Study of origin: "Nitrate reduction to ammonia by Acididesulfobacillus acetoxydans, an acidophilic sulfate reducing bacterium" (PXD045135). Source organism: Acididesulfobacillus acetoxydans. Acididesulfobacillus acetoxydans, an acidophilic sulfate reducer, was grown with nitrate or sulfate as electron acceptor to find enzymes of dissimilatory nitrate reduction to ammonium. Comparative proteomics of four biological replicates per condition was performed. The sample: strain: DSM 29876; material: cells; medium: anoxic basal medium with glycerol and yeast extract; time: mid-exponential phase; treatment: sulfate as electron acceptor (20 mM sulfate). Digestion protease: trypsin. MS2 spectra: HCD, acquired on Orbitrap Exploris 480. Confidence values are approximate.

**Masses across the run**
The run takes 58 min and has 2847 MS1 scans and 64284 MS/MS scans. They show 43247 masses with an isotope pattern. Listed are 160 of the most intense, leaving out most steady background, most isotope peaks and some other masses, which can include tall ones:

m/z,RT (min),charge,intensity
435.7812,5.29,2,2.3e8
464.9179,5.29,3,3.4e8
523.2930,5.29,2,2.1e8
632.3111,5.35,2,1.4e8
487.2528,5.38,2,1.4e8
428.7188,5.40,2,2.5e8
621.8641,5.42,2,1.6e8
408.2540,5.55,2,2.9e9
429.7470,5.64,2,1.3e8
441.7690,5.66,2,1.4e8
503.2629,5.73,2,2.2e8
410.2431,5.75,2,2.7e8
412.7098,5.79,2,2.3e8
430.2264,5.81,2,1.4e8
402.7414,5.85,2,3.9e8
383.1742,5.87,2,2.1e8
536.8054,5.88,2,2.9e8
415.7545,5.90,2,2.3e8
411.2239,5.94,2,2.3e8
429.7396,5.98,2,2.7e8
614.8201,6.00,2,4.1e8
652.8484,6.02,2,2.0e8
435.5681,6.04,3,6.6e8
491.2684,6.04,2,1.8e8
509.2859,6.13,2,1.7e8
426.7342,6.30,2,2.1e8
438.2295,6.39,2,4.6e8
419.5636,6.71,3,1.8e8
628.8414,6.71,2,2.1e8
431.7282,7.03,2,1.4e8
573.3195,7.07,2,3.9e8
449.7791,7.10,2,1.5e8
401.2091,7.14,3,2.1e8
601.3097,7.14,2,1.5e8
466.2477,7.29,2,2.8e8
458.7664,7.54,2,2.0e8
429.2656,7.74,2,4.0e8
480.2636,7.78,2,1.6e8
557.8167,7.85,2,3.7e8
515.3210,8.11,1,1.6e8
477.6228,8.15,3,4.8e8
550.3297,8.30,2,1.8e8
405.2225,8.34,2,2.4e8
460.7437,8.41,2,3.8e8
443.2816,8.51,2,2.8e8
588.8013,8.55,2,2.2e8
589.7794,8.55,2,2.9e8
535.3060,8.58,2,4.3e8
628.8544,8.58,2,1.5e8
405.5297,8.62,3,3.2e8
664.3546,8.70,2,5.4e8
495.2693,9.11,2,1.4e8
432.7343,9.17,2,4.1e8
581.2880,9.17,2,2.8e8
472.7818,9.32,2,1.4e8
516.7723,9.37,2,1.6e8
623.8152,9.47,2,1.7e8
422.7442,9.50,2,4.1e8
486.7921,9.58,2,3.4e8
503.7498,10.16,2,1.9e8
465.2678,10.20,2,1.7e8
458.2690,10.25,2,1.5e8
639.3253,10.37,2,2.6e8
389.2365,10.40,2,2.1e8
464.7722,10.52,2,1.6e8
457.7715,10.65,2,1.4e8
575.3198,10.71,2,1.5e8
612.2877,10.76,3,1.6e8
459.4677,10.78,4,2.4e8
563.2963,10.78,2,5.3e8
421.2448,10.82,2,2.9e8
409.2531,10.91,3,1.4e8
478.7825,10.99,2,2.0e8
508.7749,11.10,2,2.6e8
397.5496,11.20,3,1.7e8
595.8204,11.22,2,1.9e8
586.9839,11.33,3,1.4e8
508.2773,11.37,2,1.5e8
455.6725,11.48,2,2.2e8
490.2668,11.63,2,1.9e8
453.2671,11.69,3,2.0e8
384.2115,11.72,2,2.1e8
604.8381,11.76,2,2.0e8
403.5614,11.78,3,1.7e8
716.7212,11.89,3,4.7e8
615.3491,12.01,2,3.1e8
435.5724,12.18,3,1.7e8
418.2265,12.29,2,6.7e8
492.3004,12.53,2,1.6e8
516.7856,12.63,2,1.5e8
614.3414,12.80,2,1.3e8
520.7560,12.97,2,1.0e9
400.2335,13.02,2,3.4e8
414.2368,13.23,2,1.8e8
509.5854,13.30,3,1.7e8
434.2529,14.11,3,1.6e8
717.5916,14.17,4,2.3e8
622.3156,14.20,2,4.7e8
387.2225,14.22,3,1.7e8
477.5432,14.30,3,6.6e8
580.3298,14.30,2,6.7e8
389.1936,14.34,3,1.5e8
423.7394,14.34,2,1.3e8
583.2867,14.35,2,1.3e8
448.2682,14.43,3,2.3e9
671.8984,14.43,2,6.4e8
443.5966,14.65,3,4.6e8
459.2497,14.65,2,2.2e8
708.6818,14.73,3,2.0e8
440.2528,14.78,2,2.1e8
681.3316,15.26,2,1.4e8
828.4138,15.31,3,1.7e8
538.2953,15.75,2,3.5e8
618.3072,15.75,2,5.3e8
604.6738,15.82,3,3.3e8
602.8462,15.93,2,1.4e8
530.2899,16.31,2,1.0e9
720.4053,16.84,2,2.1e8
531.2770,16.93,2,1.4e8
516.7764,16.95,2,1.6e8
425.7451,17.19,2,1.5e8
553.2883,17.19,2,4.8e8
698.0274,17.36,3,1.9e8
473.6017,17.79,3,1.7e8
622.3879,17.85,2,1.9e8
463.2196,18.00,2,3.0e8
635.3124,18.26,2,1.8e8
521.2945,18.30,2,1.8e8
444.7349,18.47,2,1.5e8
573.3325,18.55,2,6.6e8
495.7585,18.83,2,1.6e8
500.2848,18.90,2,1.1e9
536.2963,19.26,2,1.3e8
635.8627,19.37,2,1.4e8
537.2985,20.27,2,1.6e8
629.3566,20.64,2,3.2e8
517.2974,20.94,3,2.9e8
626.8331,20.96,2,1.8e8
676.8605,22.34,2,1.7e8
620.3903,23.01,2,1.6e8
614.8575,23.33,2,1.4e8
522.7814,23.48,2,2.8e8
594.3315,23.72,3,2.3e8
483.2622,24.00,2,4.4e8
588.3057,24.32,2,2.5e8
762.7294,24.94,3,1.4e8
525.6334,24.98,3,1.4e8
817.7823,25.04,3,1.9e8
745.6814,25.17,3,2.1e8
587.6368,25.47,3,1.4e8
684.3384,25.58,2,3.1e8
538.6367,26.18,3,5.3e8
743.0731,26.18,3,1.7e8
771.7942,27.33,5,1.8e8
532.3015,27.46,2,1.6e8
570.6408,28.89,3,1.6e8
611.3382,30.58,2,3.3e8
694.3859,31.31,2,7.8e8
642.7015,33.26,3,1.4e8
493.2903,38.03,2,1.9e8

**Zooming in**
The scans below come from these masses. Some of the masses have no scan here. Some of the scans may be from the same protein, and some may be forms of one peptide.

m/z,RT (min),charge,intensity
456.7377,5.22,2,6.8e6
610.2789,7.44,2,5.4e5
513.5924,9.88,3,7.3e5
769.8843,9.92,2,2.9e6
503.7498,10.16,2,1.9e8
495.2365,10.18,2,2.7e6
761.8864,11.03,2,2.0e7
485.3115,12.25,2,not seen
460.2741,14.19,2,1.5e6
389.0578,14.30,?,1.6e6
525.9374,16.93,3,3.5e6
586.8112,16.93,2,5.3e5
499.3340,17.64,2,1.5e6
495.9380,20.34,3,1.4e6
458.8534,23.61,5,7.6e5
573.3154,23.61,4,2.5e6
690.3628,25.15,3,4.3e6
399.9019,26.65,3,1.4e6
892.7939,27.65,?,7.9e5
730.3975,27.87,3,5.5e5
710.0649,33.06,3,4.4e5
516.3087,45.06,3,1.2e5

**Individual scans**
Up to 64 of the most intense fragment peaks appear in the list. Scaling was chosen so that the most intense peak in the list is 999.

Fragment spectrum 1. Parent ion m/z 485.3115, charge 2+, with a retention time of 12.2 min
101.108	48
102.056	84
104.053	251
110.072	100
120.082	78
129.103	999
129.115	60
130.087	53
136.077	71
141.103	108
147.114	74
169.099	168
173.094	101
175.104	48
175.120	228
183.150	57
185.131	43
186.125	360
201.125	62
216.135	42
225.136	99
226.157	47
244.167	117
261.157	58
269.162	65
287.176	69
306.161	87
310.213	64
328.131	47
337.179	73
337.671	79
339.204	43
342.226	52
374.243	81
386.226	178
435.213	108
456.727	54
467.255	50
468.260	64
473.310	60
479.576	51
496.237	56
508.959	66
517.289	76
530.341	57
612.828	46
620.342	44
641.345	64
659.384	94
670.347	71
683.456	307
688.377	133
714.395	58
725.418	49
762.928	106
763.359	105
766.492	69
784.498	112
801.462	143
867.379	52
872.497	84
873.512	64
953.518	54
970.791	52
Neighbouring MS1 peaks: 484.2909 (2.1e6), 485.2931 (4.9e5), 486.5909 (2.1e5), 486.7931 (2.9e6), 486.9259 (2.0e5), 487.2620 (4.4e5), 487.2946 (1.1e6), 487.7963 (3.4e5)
Explained peaks: 147.114 is y1 +K | 261.157 is y2 +N | 374.243 is y3 +L | 473.310 is y4 +V | 683.456 is y6 +PI | 342.226 is y6 2+ | 784.498 is y7 +T | 186.125 is b2 +GK | 287.176 is b3 +T | 129.103 is y1-H2O | 130.087 is y1-NH3 | 766.492 is y7-H2O | 169.099 is b2-NH3 | 269.162 is b3-H2O | 310.213 is int PIV | 101.108 is immonium K
Match: GKTPIVLNK
P(correct): 0.99
Protein: Dipicolinic acid synthetase, A subunit (DEACI_0973, A0A8S0WQB5)

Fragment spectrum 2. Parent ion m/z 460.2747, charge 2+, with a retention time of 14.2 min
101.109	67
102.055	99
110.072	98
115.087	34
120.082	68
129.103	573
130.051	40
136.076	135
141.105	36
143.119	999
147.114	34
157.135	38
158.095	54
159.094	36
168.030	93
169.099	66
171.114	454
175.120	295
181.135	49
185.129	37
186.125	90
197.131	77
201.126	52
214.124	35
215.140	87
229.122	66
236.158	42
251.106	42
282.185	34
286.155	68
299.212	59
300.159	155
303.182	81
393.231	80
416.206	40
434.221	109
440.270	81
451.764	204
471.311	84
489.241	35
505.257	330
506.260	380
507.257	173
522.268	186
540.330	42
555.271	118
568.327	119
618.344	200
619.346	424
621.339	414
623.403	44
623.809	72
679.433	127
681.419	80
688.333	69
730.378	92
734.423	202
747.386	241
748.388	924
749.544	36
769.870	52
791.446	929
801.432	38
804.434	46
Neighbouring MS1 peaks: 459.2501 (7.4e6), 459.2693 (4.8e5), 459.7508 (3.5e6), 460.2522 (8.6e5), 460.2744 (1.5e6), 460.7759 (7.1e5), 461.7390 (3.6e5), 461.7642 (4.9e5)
Explained peaks: 175.120 is y1 +R | 393.231 is y3 +FA | 522.268 is y4 +E | 621.339 is y5 +V | 734.423 is y6 +I | 791.446 is y7 +G | 186.125 is b2 +KG | 299.212 is b3 +I | 158.095 is y1-NH3 | 169.099 is b2-NH3 | 282.185 is b3-NH3 | 101.109 is a1 | 451.764 is prec-NH3 2+ | 102.055 is immonium E | 120.082 is immonium F
Match: KGIVEFAR
P(correct): 0.99
Protein: Bifunctional purine biosynthesis protein PurH (purH, A0A8S0VWK8)
Probably co-isolated: AVEIAMQR, 2+, precursor 459.25. Ions: 171.114 is b2 | 300.159 is b3 | 434.221 is y3 | 505.257 is y4 | 618.344 is y5 | 747.386 is y6

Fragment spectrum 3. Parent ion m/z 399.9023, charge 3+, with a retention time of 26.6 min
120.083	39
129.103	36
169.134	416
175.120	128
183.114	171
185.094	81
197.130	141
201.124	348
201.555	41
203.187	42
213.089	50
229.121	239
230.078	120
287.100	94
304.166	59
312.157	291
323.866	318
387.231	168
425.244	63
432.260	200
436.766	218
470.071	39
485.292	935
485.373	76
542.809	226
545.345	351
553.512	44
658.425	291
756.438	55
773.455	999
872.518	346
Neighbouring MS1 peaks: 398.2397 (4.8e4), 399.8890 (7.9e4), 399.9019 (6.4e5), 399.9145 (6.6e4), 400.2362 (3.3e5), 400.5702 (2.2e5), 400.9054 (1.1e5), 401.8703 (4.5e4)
Explained peaks: 175.120 is y1 +R | 304.166 is y2 +E | 432.260 is y3 +K | 545.345 is y4 +L | 658.425 is y5 +I | 773.455 is y6 +D | 387.231 is y6 2+ | 872.518 is y7 +V | 436.766 is y7 2+ | 485.292 is y8 2+ +P | 323.866 is y8 3+ | 542.809 is y9 2+ +D | 229.121 is b2 +ID | 425.244 is b4 +PV | 756.438 is y6-NH3 | 201.124 is a2 | 169.134 is int PV-CO | 185.094 is int DP-CO | 197.130 is int PV | 213.089 is int DP | 312.157 is int DPV
Match: IDPVDILKER
P(correct): 0.99
Protein: SHOCT domain protein (DEACI_1590, A0A8S0Y357)

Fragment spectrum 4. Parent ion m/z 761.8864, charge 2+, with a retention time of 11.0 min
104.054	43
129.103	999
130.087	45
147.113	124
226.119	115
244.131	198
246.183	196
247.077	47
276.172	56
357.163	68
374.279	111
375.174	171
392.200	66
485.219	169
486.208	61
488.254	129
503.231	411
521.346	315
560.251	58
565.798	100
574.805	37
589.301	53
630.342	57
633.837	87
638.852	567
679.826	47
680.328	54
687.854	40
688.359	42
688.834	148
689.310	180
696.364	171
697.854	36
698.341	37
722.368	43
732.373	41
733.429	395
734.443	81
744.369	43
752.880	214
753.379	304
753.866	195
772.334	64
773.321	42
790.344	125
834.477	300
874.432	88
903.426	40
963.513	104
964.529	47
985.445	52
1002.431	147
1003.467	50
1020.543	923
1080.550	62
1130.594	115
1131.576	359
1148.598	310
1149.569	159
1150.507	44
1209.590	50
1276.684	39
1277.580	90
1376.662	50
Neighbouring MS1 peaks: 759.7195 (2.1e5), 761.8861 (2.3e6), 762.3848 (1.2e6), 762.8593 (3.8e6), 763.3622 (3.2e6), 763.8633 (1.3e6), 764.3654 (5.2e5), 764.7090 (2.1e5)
Explained peaks: 147.113 is y1 +K | 246.183 is y2 +V | 374.279 is y3 +K | 521.346 is y4 +F | 733.429 is y6 +PD | 834.477 is y7 +T | 963.513 is y8 +E | 1020.543 is y9 +G | 1148.598 is y10 +Q | 574.805 is y10 2+ | 1276.684 is y11 +K | 638.852 is y11 2+ | 696.364 is y12 2+ +D | 247.077 is b2 +MD | 375.174 is b3 +K | 503.231 is b4 +Q | 560.251 is b5 +G | 790.344 is b7 +ET | 1002.431 is b9 +PD | 1277.580 is b11 +FK | 1376.662 is b12 +V | 688.834 is b12 2+ | 129.103 is y1-H2O | 130.087 is y1-NH3 | 1130.594 is y10-H2O | 1131.576 is y10-NH3 | 565.798 is y10-H2O 2+ | 630.342 is y11-NH3 2+ | 687.854 is y12-NH3 2+ | 357.163 is b3-H2O | 485.219 is b4-H2O | 486.208 is b4-NH3 | 772.334 is b7-H2O | 773.321 is b7-NH3 | 679.826 is b12-H2O 2+ | 680.328 is b12-NH3 2+ | 752.880 is prec-H2O 2+ | 753.379 is prec-NH3 2+ | 244.131 is int DK | 276.172 is int FK | 488.254 is int PDFK | 104.054 is immonium M | 688.359 is y12-NH3 2+ 13C
Match: MDKQGETPDFKVK
P(correct): 0.99
Protein: Iron-sulfur cluster carrier protein (DEACI_2121, A0A8S0WNR6)

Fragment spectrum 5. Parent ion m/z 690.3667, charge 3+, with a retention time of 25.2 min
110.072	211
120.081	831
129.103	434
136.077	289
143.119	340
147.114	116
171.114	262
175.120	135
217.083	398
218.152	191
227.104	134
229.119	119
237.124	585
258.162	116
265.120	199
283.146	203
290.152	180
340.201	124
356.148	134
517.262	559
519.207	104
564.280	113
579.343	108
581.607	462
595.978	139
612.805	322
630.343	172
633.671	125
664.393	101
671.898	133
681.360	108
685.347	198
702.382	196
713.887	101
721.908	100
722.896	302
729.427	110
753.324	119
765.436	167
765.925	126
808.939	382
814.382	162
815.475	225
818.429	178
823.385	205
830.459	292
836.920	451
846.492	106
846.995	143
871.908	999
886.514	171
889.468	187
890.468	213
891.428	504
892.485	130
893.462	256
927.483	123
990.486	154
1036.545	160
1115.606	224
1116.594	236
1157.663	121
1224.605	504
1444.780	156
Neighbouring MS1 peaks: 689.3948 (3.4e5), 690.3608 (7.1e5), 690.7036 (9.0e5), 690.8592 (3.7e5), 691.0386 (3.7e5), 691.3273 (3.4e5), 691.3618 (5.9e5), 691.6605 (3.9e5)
Explained peaks: 147.114 is y1 +K | 815.475 is y8 | 886.514 is y9 +A | 1157.663 is y12 +GTL | 579.343 is y12 2+ | 664.393 is y14 2+ +GL | 721.908 is y15 2+ +D | 808.939 is y17 2+ +SS | 890.468 is y18 2+ +Y | 290.152 is b3 +AAF | 129.103 is y1-H2O | 120.081 is immonium F | 136.077 is immonium Y
Match: AAFYSSDGLGTLAGGKQLQGK
P(correct): 0.90
Protein: Bifunctional purine biosynthesis protein PurH (purH, A0A8S0VWK8)

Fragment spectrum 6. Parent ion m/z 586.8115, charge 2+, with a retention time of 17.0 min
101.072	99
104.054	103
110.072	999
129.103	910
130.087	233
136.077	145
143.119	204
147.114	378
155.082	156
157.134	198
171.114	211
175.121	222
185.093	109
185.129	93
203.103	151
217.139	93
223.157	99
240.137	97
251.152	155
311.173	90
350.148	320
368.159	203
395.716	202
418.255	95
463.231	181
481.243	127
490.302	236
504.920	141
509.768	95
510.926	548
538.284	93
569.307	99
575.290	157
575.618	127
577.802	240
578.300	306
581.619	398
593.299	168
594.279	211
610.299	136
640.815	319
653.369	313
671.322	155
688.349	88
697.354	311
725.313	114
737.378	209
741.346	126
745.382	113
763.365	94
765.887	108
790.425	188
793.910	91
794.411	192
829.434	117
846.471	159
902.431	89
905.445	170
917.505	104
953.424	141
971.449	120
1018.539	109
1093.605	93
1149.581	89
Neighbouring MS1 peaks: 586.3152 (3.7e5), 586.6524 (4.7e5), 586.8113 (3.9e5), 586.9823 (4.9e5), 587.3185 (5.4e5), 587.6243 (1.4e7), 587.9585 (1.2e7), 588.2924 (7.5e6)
Explained peaks: 175.121 is y1 +R | 418.255 is y3 +SR | 763.365 is y6 +TED | 1018.539 is y9 +VGV | 509.768 is y9 2+ | 538.284 is y10 2+ +G | 155.082 is b2 +PG | 311.173 is b4 +VG | 902.431 is y8-NH3 | 577.802 is prec-H2O 2+ | 578.300 is prec-NH3 2+
Match: PGVGVTEDSRR
P(correct): 0.65
Other possibilities: anything else [0.35]
Protein: Penicillin binding protein transpeptidase domain (DEACI_0195, A0A8S0WQV9), if the peptide is right

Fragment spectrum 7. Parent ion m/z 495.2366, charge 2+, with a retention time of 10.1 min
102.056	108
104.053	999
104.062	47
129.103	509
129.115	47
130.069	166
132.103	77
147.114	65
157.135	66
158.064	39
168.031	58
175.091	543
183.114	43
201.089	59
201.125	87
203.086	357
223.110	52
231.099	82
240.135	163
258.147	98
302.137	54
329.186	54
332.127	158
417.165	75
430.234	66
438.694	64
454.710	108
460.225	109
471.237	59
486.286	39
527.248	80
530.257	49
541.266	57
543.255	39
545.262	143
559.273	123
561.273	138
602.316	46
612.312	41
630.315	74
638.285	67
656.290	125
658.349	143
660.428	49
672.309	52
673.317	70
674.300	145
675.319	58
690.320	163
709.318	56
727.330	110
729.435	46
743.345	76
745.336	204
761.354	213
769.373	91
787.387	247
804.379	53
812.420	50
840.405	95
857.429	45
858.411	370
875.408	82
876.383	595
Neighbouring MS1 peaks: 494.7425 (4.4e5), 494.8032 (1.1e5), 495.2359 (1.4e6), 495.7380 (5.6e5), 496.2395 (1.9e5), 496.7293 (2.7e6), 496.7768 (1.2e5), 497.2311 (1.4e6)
Explained peaks: 132.103 is y1 +L | 658.349 is y6 | 787.387 is y7 +E | 203.086 is b2 +MA | 332.127 is b3 +E | 460.225 is b4 +K | 561.273 is b5 +T | 690.320 is b6 +E | 761.354 is b7 +A | 769.373 is y7-H2O | 672.309 is b6-H2O | 743.345 is b7-H2O | 175.091 is a2 | 201.089 is int AE | 231.099 is int TE | 240.135 is int EK-H2O | 258.147 is int EK | 302.137 is int TEA | 329.186 is int AEK | 430.234 is int AEKT | 102.056 is immonium E | 104.053 is immonium M
Match: MAEKTEAN[-17.0265]L
P(correct): 0.75
Other possibilities: anything else [0.25]
Protein: Iron-sulfur cluster carrier protein (DEACI_2121, A0A8S0WNR6), if the peptide is right

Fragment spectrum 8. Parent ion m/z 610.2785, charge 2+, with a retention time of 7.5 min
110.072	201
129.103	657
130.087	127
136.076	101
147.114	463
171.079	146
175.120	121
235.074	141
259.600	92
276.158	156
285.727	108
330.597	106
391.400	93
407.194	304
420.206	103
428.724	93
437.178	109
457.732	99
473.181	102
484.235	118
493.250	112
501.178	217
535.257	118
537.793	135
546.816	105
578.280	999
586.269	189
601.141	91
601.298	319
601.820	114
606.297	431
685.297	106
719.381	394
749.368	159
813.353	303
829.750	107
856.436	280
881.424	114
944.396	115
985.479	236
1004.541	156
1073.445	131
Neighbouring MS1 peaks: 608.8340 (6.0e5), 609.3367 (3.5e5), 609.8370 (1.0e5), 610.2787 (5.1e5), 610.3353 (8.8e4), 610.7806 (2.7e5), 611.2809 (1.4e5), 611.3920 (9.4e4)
Explained peaks: 147.114 is y1 +K | 276.158 is y2 +E | 407.194 is y3 +M | 535.257 is y4 +Q | 606.297 is y5 +A | 719.381 is y6 +L | 856.436 is y7 +H | 428.724 is y7 2+ | 985.479 is y8 +E | 493.250 is y8 2+ | 235.074 is b2 +SM[+15.9949] | 501.178 is b4 +EH | 685.297 is b6 +LA | 813.353 is b7 +Q | 944.396 is b8 +M | 1073.445 is b9 +E | 129.103 is y1-H2O | 130.087 is y1-NH3 | 420.206 is y7-NH3 2+ | 484.235 is y8-H2O 2+ | 171.079 is b2-CH4SO | 437.178 is b4-CH4SO | 473.181 is a4 | 578.280 is prec-CH4SO 2+ | 110.072 is immonium H
Match: SM[+15.9949]EHLAQMEK
P(correct): 0.99
Protein: Bifunctional purine biosynthesis protein PurH (purH, A0A8S0VWK8)

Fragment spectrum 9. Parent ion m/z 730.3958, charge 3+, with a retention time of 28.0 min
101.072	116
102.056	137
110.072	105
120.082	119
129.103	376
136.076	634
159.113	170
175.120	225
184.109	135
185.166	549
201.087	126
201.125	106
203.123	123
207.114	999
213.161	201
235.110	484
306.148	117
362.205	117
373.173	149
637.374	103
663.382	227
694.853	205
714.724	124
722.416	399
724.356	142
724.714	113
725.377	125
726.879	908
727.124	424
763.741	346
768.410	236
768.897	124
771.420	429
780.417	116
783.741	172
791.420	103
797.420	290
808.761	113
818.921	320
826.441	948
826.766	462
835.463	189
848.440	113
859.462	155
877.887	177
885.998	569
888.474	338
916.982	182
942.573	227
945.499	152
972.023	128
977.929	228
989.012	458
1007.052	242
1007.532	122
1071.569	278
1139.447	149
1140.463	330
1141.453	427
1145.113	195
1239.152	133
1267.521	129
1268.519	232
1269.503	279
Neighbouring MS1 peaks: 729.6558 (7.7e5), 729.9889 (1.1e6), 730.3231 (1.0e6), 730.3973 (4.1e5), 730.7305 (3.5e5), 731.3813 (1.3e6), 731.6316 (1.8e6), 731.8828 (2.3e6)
Explained peaks: 362.205 is y4 | 818.921 is y17 2+ | 916.982 is y19 2+ +PV | 945.499 is y20 2+ +G | 989.012 is y21 2+ +S | 213.161 is b2 +LV | 129.103 is y1-H2O | 201.125 is y2-NH3 | 859.462 is y18-H2O 2+ | 185.166 is a2 | 724.714 is prec-NH3 3+ | 120.082 is immonium F
Match: LVSGPVTGLVGGSADRFVDGSAK
P(correct): 0.60
Other possibilities: anything else [0.40]
Protein: HEAT repeat protein (DEACI_1546, A0A8S0VX56), if the peptide is right

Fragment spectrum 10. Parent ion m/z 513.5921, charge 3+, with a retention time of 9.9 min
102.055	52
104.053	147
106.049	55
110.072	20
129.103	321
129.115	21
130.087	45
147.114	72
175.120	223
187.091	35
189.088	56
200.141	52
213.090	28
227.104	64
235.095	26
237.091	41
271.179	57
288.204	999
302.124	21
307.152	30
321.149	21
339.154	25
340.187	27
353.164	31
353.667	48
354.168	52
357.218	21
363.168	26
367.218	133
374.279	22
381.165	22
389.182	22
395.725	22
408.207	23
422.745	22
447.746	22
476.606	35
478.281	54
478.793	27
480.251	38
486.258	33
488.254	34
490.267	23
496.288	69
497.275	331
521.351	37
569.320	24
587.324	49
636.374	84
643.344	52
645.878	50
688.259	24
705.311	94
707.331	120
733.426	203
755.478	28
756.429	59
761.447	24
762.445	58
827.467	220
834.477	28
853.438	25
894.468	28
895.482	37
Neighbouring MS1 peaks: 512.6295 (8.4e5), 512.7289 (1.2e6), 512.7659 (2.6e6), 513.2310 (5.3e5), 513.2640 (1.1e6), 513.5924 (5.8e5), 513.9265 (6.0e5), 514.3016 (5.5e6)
Against scan 4, this peptide measures about 16.00 Da heavier. Shared peaks include scan 4's y1, y3, y4, y6 and y7.
Explained peaks: 147.114 is y1 +K | 374.279 is y3 +KV | 521.351 is y4 +F | 636.374 is y5 +D | 733.426 is y6 +P | 367.218 is y6 2+ | 834.477 is y7 +T | 129.103 is y1-H2O | 130.087 is y1-NH3 | 688.259 is b6-NH3 | 363.168 is a3 | 102.055 is immonium E | 104.053 is immonium M
Match: M[+15.9949]DKQGETPDFKVK
P(correct): 0.99
Protein: Iron-sulfur cluster carrier protein (DEACI_2121, A0A8S0WNR6)

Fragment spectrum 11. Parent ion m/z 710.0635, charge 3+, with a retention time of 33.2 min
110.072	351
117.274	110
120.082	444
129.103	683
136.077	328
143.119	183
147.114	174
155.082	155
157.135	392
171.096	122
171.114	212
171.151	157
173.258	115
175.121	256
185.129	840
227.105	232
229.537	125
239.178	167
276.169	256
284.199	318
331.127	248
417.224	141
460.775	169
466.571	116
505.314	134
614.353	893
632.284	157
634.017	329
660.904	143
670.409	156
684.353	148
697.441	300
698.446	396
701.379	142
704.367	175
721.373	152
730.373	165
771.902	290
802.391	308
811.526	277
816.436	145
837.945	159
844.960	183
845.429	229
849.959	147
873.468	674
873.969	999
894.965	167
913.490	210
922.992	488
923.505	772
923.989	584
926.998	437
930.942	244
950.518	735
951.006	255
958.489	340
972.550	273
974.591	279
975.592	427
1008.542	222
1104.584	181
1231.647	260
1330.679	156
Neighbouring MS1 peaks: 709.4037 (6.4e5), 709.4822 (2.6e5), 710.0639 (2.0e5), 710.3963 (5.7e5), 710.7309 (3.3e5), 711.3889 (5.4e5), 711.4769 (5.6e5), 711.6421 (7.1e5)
Explained peaks: 147.114 is y1 +K | 614.353 is y5 | 816.436 is y13 2+ | 844.960 is y14 2+ +G | 873.468 is y15 2+ +G | 922.992 is y16 2+ +V | 972.550 is y17 2+ +V | 185.129 is b2 +LA | 284.199 is b3 +V | 701.379 is b13 2+ | 129.103 is y1-H2O | 157.135 is a2 | 136.077 is immonium Y | 873.969 is y15 2+ 13C
Match: LAVVGGDDREIYLIPELQK
P(correct): 0.90
Protein: Dipicolinic acid synthetase, A subunit (DEACI_0973, A0A8S0WQB5)

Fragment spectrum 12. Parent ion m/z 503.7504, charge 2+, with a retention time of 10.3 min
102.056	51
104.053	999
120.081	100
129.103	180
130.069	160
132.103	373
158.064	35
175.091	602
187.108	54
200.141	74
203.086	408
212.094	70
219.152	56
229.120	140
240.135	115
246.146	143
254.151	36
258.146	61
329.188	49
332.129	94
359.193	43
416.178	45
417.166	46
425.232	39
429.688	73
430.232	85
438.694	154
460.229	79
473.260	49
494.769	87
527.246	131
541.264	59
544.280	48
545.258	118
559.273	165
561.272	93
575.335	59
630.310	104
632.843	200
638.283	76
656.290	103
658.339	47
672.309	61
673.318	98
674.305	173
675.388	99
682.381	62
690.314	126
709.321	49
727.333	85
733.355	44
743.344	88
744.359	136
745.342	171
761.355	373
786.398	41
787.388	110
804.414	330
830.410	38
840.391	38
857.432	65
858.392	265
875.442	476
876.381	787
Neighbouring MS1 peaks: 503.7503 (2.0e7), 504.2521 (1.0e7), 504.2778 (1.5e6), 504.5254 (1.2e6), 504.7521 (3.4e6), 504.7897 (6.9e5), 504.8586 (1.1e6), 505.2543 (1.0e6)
Explained peaks: 132.103 is y1 +L | 246.146 is y2 +N | 804.414 is y7 | 203.086 is b2 +MA | 332.129 is b3 +E | 460.229 is b4 +K | 561.272 is b5 +T | 690.314 is b6 +E | 761.355 is b7 +A | 229.120 is y2-NH3 | 658.339 is y6-NH3 | 786.398 is y7-H2O | 787.388 is y7-NH3 | 672.309 is b6-H2O | 743.344 is b7-H2O | 429.688 is b8-NH3 2+ | 175.091 is a2 | 733.355 is a7 | 240.135 is int EK-H2O | 258.146 is int EK | 359.193 is int EKT | 416.178 is int TEAN | 430.232 is int AEKT | 102.056 is immonium E | 104.053 is immonium M
Match: MAEKTEANL
P(correct): 0.99
Protein: Iron-sulfur cluster carrier protein (DEACI_2121, A0A8S0WNR6)

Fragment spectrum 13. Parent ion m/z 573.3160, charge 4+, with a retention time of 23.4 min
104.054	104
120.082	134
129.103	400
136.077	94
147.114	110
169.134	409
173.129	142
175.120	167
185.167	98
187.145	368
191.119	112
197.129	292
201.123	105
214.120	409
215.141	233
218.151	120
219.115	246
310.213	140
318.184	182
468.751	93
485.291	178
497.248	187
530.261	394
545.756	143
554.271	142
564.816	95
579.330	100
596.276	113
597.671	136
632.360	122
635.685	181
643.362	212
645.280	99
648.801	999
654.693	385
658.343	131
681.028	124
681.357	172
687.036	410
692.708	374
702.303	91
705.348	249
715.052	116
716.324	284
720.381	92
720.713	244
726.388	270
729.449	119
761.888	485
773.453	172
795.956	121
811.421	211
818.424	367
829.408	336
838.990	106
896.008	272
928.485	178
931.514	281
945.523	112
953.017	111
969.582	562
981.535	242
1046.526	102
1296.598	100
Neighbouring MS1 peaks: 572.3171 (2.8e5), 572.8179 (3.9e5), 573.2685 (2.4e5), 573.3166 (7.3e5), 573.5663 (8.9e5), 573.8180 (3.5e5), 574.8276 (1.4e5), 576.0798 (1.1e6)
Against scan 3, the neutral mass is about 1092.55 Da heavier. The peaks in common include that scan's y1, y6 and y8 2+.
Explained peaks: 175.120 is y1 +R | 773.453 is y6 | 969.582 is y8 +PV | 485.291 is y8 2+ | 838.990 is y14 2+ | 896.008 is y16 2+ +GG | 597.671 is y16 3+ | 953.017 is y17 2+ +N | 635.685 is y17 3+ | 981.535 is y18 2+ +G | 654.693 is y18 3+ | 692.708 is y19 3+ +N | 726.388 is y20 3+ +T | 215.141 is b2 +IT | 197.129 is b2-H2O | 596.276 is b7-H2O | 187.145 is a2
Match: ITNGNGGSHVRIDPVDILKER
P(correct): 0.90
Protein: SHOCT domain protein (DEACI_1590, A0A8S0Y357)
Probably co-isolated: AFVLADPEER, 2+, precursor 573.79. Ions: 219.115 is b2 | 318.184 is b3 | 530.261 is y4 | 716.324 is y6 | 829.408 is y7 | 928.485 is y8

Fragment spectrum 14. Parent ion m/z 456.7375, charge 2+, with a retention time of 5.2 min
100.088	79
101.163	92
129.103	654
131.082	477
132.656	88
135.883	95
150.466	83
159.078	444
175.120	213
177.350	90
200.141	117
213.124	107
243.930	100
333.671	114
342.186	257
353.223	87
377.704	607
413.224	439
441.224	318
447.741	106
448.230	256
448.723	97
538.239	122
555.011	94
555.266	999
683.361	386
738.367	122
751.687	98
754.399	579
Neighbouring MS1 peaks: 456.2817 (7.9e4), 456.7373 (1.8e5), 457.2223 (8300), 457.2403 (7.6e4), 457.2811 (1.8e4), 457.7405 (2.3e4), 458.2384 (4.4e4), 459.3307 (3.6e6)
Explained peaks: 175.120 is y1 +R | 441.224 is y3 +HE | 555.266 is y4 +N | 683.361 is y5 +K | 342.186 is y5 2+ | 754.399 is y6 +A | 377.704 is y6 2+ | 413.224 is y7 2+ +A | 159.078 is b2 +SA | 538.239 is y4-NH3 | 333.671 is y5-NH3 2+ | 131.082 is a2 | 448.230 is prec-NH3 2+ | 200.141 is int AK
Match: SAAKNHER
P(correct): 0.99
Protein: Bifunctional purine biosynthesis protein PurH (purH, A0A8S0VWK8)

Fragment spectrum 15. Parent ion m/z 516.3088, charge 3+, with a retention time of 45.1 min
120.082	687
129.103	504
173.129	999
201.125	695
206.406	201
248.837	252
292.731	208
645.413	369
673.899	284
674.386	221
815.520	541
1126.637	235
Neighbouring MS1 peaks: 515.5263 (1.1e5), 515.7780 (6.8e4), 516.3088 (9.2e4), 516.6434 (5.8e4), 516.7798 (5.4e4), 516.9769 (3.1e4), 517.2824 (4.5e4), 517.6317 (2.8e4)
Explained peaks: 645.413 is y5 | 815.520 is y7 +AV | 673.899 is y12 2+ | 201.125 is b2 +SL | 129.103 is y1-H2O | 173.129 is a2
Match: SLVTSMLAVLTQRK
P(correct): 0.60
Other possibilities: anything else [0.40]
Protein: Iron-sulfur cluster carrier protein (DEACI_2121, A0A8S0WNR6), if the peptide is right

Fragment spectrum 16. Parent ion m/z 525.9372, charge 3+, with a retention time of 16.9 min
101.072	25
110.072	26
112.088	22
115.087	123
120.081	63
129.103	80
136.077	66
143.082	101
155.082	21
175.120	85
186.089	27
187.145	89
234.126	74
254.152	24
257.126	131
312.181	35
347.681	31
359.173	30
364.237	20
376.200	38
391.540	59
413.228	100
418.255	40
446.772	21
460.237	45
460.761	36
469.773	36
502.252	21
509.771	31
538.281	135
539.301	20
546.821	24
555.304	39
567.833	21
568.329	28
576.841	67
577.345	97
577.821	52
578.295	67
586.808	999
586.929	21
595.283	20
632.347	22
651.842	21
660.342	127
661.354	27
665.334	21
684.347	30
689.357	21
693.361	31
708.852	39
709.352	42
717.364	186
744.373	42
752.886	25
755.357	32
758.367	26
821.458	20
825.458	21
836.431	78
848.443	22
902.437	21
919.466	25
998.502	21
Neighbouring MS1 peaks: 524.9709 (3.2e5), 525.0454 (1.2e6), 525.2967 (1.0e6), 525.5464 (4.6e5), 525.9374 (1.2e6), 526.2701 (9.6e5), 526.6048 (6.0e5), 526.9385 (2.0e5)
Explained peaks: 175.120 is y1 +R | 418.255 is y3 +SR | 919.466 is y8 | 460.237 is y8 2+ | 509.771 is y9 2+ +V | 538.281 is y10 2+ +G | 586.808 is y11 2+ +P | 660.342 is y12 2+ +F | 717.364 is y13 2+ +N | 752.886 is y14 2+ +A | 143.082 is b2 +AA | 257.126 is b3 +N | 902.437 is y8-NH3 | 578.295 is y11-NH3 2+ | 708.852 is y13-NH3 2+ | 744.373 is y14-NH3 2+ | 115.087 is a2 | 155.082 is int PG | 186.089 is int AN | 254.152 is int PGV | 359.173 is int NFP | 112.088 is immonium R-NH3 | 120.081 is immonium F | 709.352 is y13-NH3 2+ 13C
Match: AANFPGVGVTEDSRR
P(correct): 0.99
Protein: Penicillin binding protein transpeptidase domain (DEACI_0195, A0A8S0WQV9)

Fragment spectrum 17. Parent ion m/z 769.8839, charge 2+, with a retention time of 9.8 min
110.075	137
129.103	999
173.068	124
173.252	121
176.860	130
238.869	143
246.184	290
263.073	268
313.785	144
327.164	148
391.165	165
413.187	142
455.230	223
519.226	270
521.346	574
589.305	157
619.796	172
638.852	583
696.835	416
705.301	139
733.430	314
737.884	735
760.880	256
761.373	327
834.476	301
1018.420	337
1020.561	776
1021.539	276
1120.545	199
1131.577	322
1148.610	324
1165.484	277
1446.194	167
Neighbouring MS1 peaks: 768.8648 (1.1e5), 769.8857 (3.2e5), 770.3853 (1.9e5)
The same neutral mass as scan 10, in a different charge state and at about the same time. Shared peaks include scan 10's y4, y6 and y7.
Explained peaks: 246.184 is y2 +VK | 521.346 is y4 +FK | 733.430 is y6 +PD | 834.476 is y7 +T | 1020.561 is y9 +GE | 1148.610 is y10 +Q | 638.852 is y11 2+ +K | 263.073 is b2 +M[+15.9949]D | 391.165 is b3 +K | 519.226 is b4 +Q | 705.301 is b6 +GE | 1018.420 is b9 +TPD | 1165.484 is b10 +F | 696.835 is b12 2+ +KV | 129.103 is y1-H2O | 1131.577 is y10-NH3 | 455.230 is b4-CH4SO | 737.884 is prec-CH4SO 2+ | 760.880 is prec-H2O 2+ | 761.373 is prec-NH3 2+
Match: M[+15.9949]DKQGETPDFKVK
P(correct): 0.99
Protein: Iron-sulfur cluster carrier protein (DEACI_2121, A0A8S0WNR6)

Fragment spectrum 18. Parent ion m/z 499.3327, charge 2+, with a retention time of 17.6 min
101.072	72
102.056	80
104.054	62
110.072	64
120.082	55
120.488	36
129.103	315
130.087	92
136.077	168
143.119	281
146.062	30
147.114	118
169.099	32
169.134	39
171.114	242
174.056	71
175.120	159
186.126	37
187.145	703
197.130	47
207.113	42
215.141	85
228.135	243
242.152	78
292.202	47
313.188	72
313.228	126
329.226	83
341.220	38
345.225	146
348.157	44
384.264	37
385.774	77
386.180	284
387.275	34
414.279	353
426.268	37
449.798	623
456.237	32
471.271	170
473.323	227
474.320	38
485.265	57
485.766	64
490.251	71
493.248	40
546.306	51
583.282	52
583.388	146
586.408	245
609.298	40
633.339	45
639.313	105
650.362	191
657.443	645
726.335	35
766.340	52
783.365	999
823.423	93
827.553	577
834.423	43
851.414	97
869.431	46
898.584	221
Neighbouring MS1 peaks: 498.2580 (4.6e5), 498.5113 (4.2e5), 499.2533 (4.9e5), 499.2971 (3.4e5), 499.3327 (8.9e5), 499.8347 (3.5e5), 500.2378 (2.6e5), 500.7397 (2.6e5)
Explained peaks: 175.120 is y1 +R | 345.225 is y3 +GI | 473.323 is y4 +K | 586.408 is y5 +L | 657.443 is y6 +A | 329.226 is y6 2+ | 385.774 is y7 2+ +L | 827.553 is y8 +G | 414.279 is y8 2+ | 898.584 is y9 +A | 449.798 is y9 2+ | 171.114 is b2 +VA | 228.135 is b3 +G | 341.220 is b4 +L | 143.119 is a2 | 313.228 is a4 | 186.126 is int KG | 242.152 is int AGL | 313.188 is int AGLA
Match: VAGLALKGIR
P(correct): 0.99
Protein: Dipicolinic acid synthetase, A subunit (DEACI_0973, A0A8S0WQB5)

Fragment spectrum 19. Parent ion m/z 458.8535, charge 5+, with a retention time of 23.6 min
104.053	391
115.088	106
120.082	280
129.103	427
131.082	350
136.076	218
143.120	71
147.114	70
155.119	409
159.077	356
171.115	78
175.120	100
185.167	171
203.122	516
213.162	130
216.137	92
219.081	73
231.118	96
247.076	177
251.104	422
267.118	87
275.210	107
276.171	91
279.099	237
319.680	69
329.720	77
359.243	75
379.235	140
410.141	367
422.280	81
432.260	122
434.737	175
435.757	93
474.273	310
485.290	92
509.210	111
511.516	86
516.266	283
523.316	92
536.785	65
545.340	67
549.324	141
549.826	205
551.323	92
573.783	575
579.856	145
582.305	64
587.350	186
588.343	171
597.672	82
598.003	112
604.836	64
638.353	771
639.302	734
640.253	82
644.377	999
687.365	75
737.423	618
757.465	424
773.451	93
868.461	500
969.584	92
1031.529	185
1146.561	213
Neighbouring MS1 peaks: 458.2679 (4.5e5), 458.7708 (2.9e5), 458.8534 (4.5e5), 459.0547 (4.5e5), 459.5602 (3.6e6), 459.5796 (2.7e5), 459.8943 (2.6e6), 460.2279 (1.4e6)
Same neutral mass as scan 13, in a different charge state and at about the same time. The peaks in common include that scan's y1, y6, y8, y8 2+ and y16 3+.
Explained peaks: 175.120 is y1 +R | 432.260 is y3 +KE | 545.340 is y4 +L | 329.720 is y5 2+ +I | 773.451 is y6 +D | 969.584 is y8 +PV | 485.290 is y8 2+ | 597.672 is y16 3+ | 598.003 is y16 3+ 13C
Match: ITNGNGGSHVRIDPVDILKER
P(correct): 0.90
Protein: SHOCT domain protein (DEACI_1590, A0A8S0Y357)
Probably co-isolated: VMDYMVSEFKK, 3+, precursor 459.56. Ions: 147.114 is y1 | 231.118 is b2 | 275.210 is y2 | 422.280 is y3 | 509.210 is b4 | 551.323 is y4 | 638.353 is y5 | 640.253 is b5 | 737.423 is y6 | 868.461 is y7 | 1031.529 is y8 | 1146.561 is y9

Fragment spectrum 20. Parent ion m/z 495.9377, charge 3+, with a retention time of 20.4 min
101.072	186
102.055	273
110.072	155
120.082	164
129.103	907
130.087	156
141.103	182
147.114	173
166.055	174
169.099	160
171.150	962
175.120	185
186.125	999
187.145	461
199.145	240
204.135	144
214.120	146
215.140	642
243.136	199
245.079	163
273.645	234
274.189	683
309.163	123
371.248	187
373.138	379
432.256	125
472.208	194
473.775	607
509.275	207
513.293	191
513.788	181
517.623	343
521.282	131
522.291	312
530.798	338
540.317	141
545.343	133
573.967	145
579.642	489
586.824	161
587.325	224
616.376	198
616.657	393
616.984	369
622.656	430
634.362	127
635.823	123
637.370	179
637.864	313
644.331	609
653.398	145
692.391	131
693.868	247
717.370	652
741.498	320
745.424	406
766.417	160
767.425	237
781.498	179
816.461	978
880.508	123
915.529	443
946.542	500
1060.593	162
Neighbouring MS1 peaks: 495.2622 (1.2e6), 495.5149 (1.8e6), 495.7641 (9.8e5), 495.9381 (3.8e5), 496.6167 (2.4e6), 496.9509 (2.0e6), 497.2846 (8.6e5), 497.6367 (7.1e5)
Explained peaks: 175.120 is y1 +R | 432.256 is y3 +KE | 545.343 is y4 +L | 616.376 is y5 +A | 745.424 is y6 +E | 816.461 is y7 +A | 915.529 is y8 +V | 522.291 is y9 2+ +Q | 586.824 is y10 2+ +E | 644.331 is y11 2+ +D | 693.868 is y12 2+ +V | 199.145 is b2 +VV | 513.293 is y9-H2O 2+ | 513.788 is y9-NH3 2+ | 635.823 is y11-NH3 2+ | 171.150 is a2 | 373.138 is int DEQ | 472.208 is int VDEQ | 101.072 is immonium Q | 102.055 is immonium E | 587.325 is y10 2+ 13C
Match: VVDEQVAEALKER
P(correct): 0.99
Protein: Bifunctional purine biosynthesis protein PurH (purH, A0A8S0VWK8)

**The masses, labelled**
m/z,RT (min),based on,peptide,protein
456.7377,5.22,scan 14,SAAKNHER,purH
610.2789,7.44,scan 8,SM[+15.9949]EHLAQMEK,purH
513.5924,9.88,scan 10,M[+15.9949]DKQGETPDFKVK,Iron-sulfur cluster carrier protein (A0A8S0WNR6)
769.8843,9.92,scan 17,M[+15.9949]DKQGETPDFKVK,Iron-sulfur cluster carrier protein (A0A8S0WNR6)
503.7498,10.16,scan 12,MAEKTEANL,Iron-sulfur cluster carrier protein (A0A8S0WNR6)
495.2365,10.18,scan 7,MAEKTEAN[-17.0265]L (uncertain),"Iron-sulfur cluster carrier protein (A0A8S0WNR6), if the peptide is right"
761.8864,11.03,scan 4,MDKQGETPDFKVK,Iron-sulfur cluster carrier protein (A0A8S0WNR6)
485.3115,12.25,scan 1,GKTPIVLNK,"Dipicolinic acid synthetase, A subunit (A0A8S0WQB5)"
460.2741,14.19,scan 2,KGIVEFAR,purH
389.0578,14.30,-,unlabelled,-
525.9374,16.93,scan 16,AANFPGVGVTEDSRR,Penicillin binding protein transpeptidase domain (A0A8S0WQV9)
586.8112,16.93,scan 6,PGVGVTEDSRR (uncertain),"Penicillin binding protein transpeptidase domain (A0A8S0WQV9), if the peptide is right"
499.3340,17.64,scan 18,VAGLALKGIR,"Dipicolinic acid synthetase, A subunit (A0A8S0WQB5)"
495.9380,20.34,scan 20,VVDEQVAEALKER,purH
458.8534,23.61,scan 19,ITNGNGGSHVRIDPVDILKER,SHOCT domain protein (A0A8S0Y357)
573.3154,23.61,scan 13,ITNGNGGSHVRIDPVDILKER,SHOCT domain protein (A0A8S0Y357)
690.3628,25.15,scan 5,AAFYSSDGLGTLAGGKQLQGK,purH
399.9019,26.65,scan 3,IDPVDILKER,SHOCT domain protein (A0A8S0Y357)
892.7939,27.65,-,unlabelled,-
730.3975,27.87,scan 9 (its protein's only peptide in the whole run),LVSGPVTGLVGGSADRFVDGSAK (uncertain),"HEAT repeat protein (A0A8S0VX56), if the peptide is right (rests on one peptide)"
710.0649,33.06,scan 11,LAVVGGDDREIYLIPELQK,"Dipicolinic acid synthetase, A subunit (A0A8S0WQB5)"
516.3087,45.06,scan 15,SLVTSMLAVLTQRK (uncertain),"Iron-sulfur cluster carrier protein (A0A8S0WNR6), if the peptide is right"

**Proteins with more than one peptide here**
- Scans 1, 11 and 18: 3 peptides of Dipicolinic acid synthetase, A subunit (DEACI_0973, A0A8S0WQB5). These scans cover residues 2-30 and 83-91 of its 302 residues.
- Scans 2, 5, 8, 14 and 20: 5 peptides of Bifunctional purine biosynthesis protein PurH (purH, A0A8S0VWK8). These scans cover residues 13-20, 79-88, 132-139, 223-243 and 310-322 of its 510 residues.
- Scans 3, 13 and 19: 2 peptides of SHOCT domain protein (DEACI_1590, A0A8S0Y357). These scans cover residues 51-71 of its 91 residues.
- Scans 4, 10, 12 and 17: 2 peptides of Iron-sulfur cluster carrier protein (DEACI_2121, A0A8S0WNR6). These scans cover residues 1-13 and 260-268 of its 268 residues. Scans 7 and 15 may belong here too.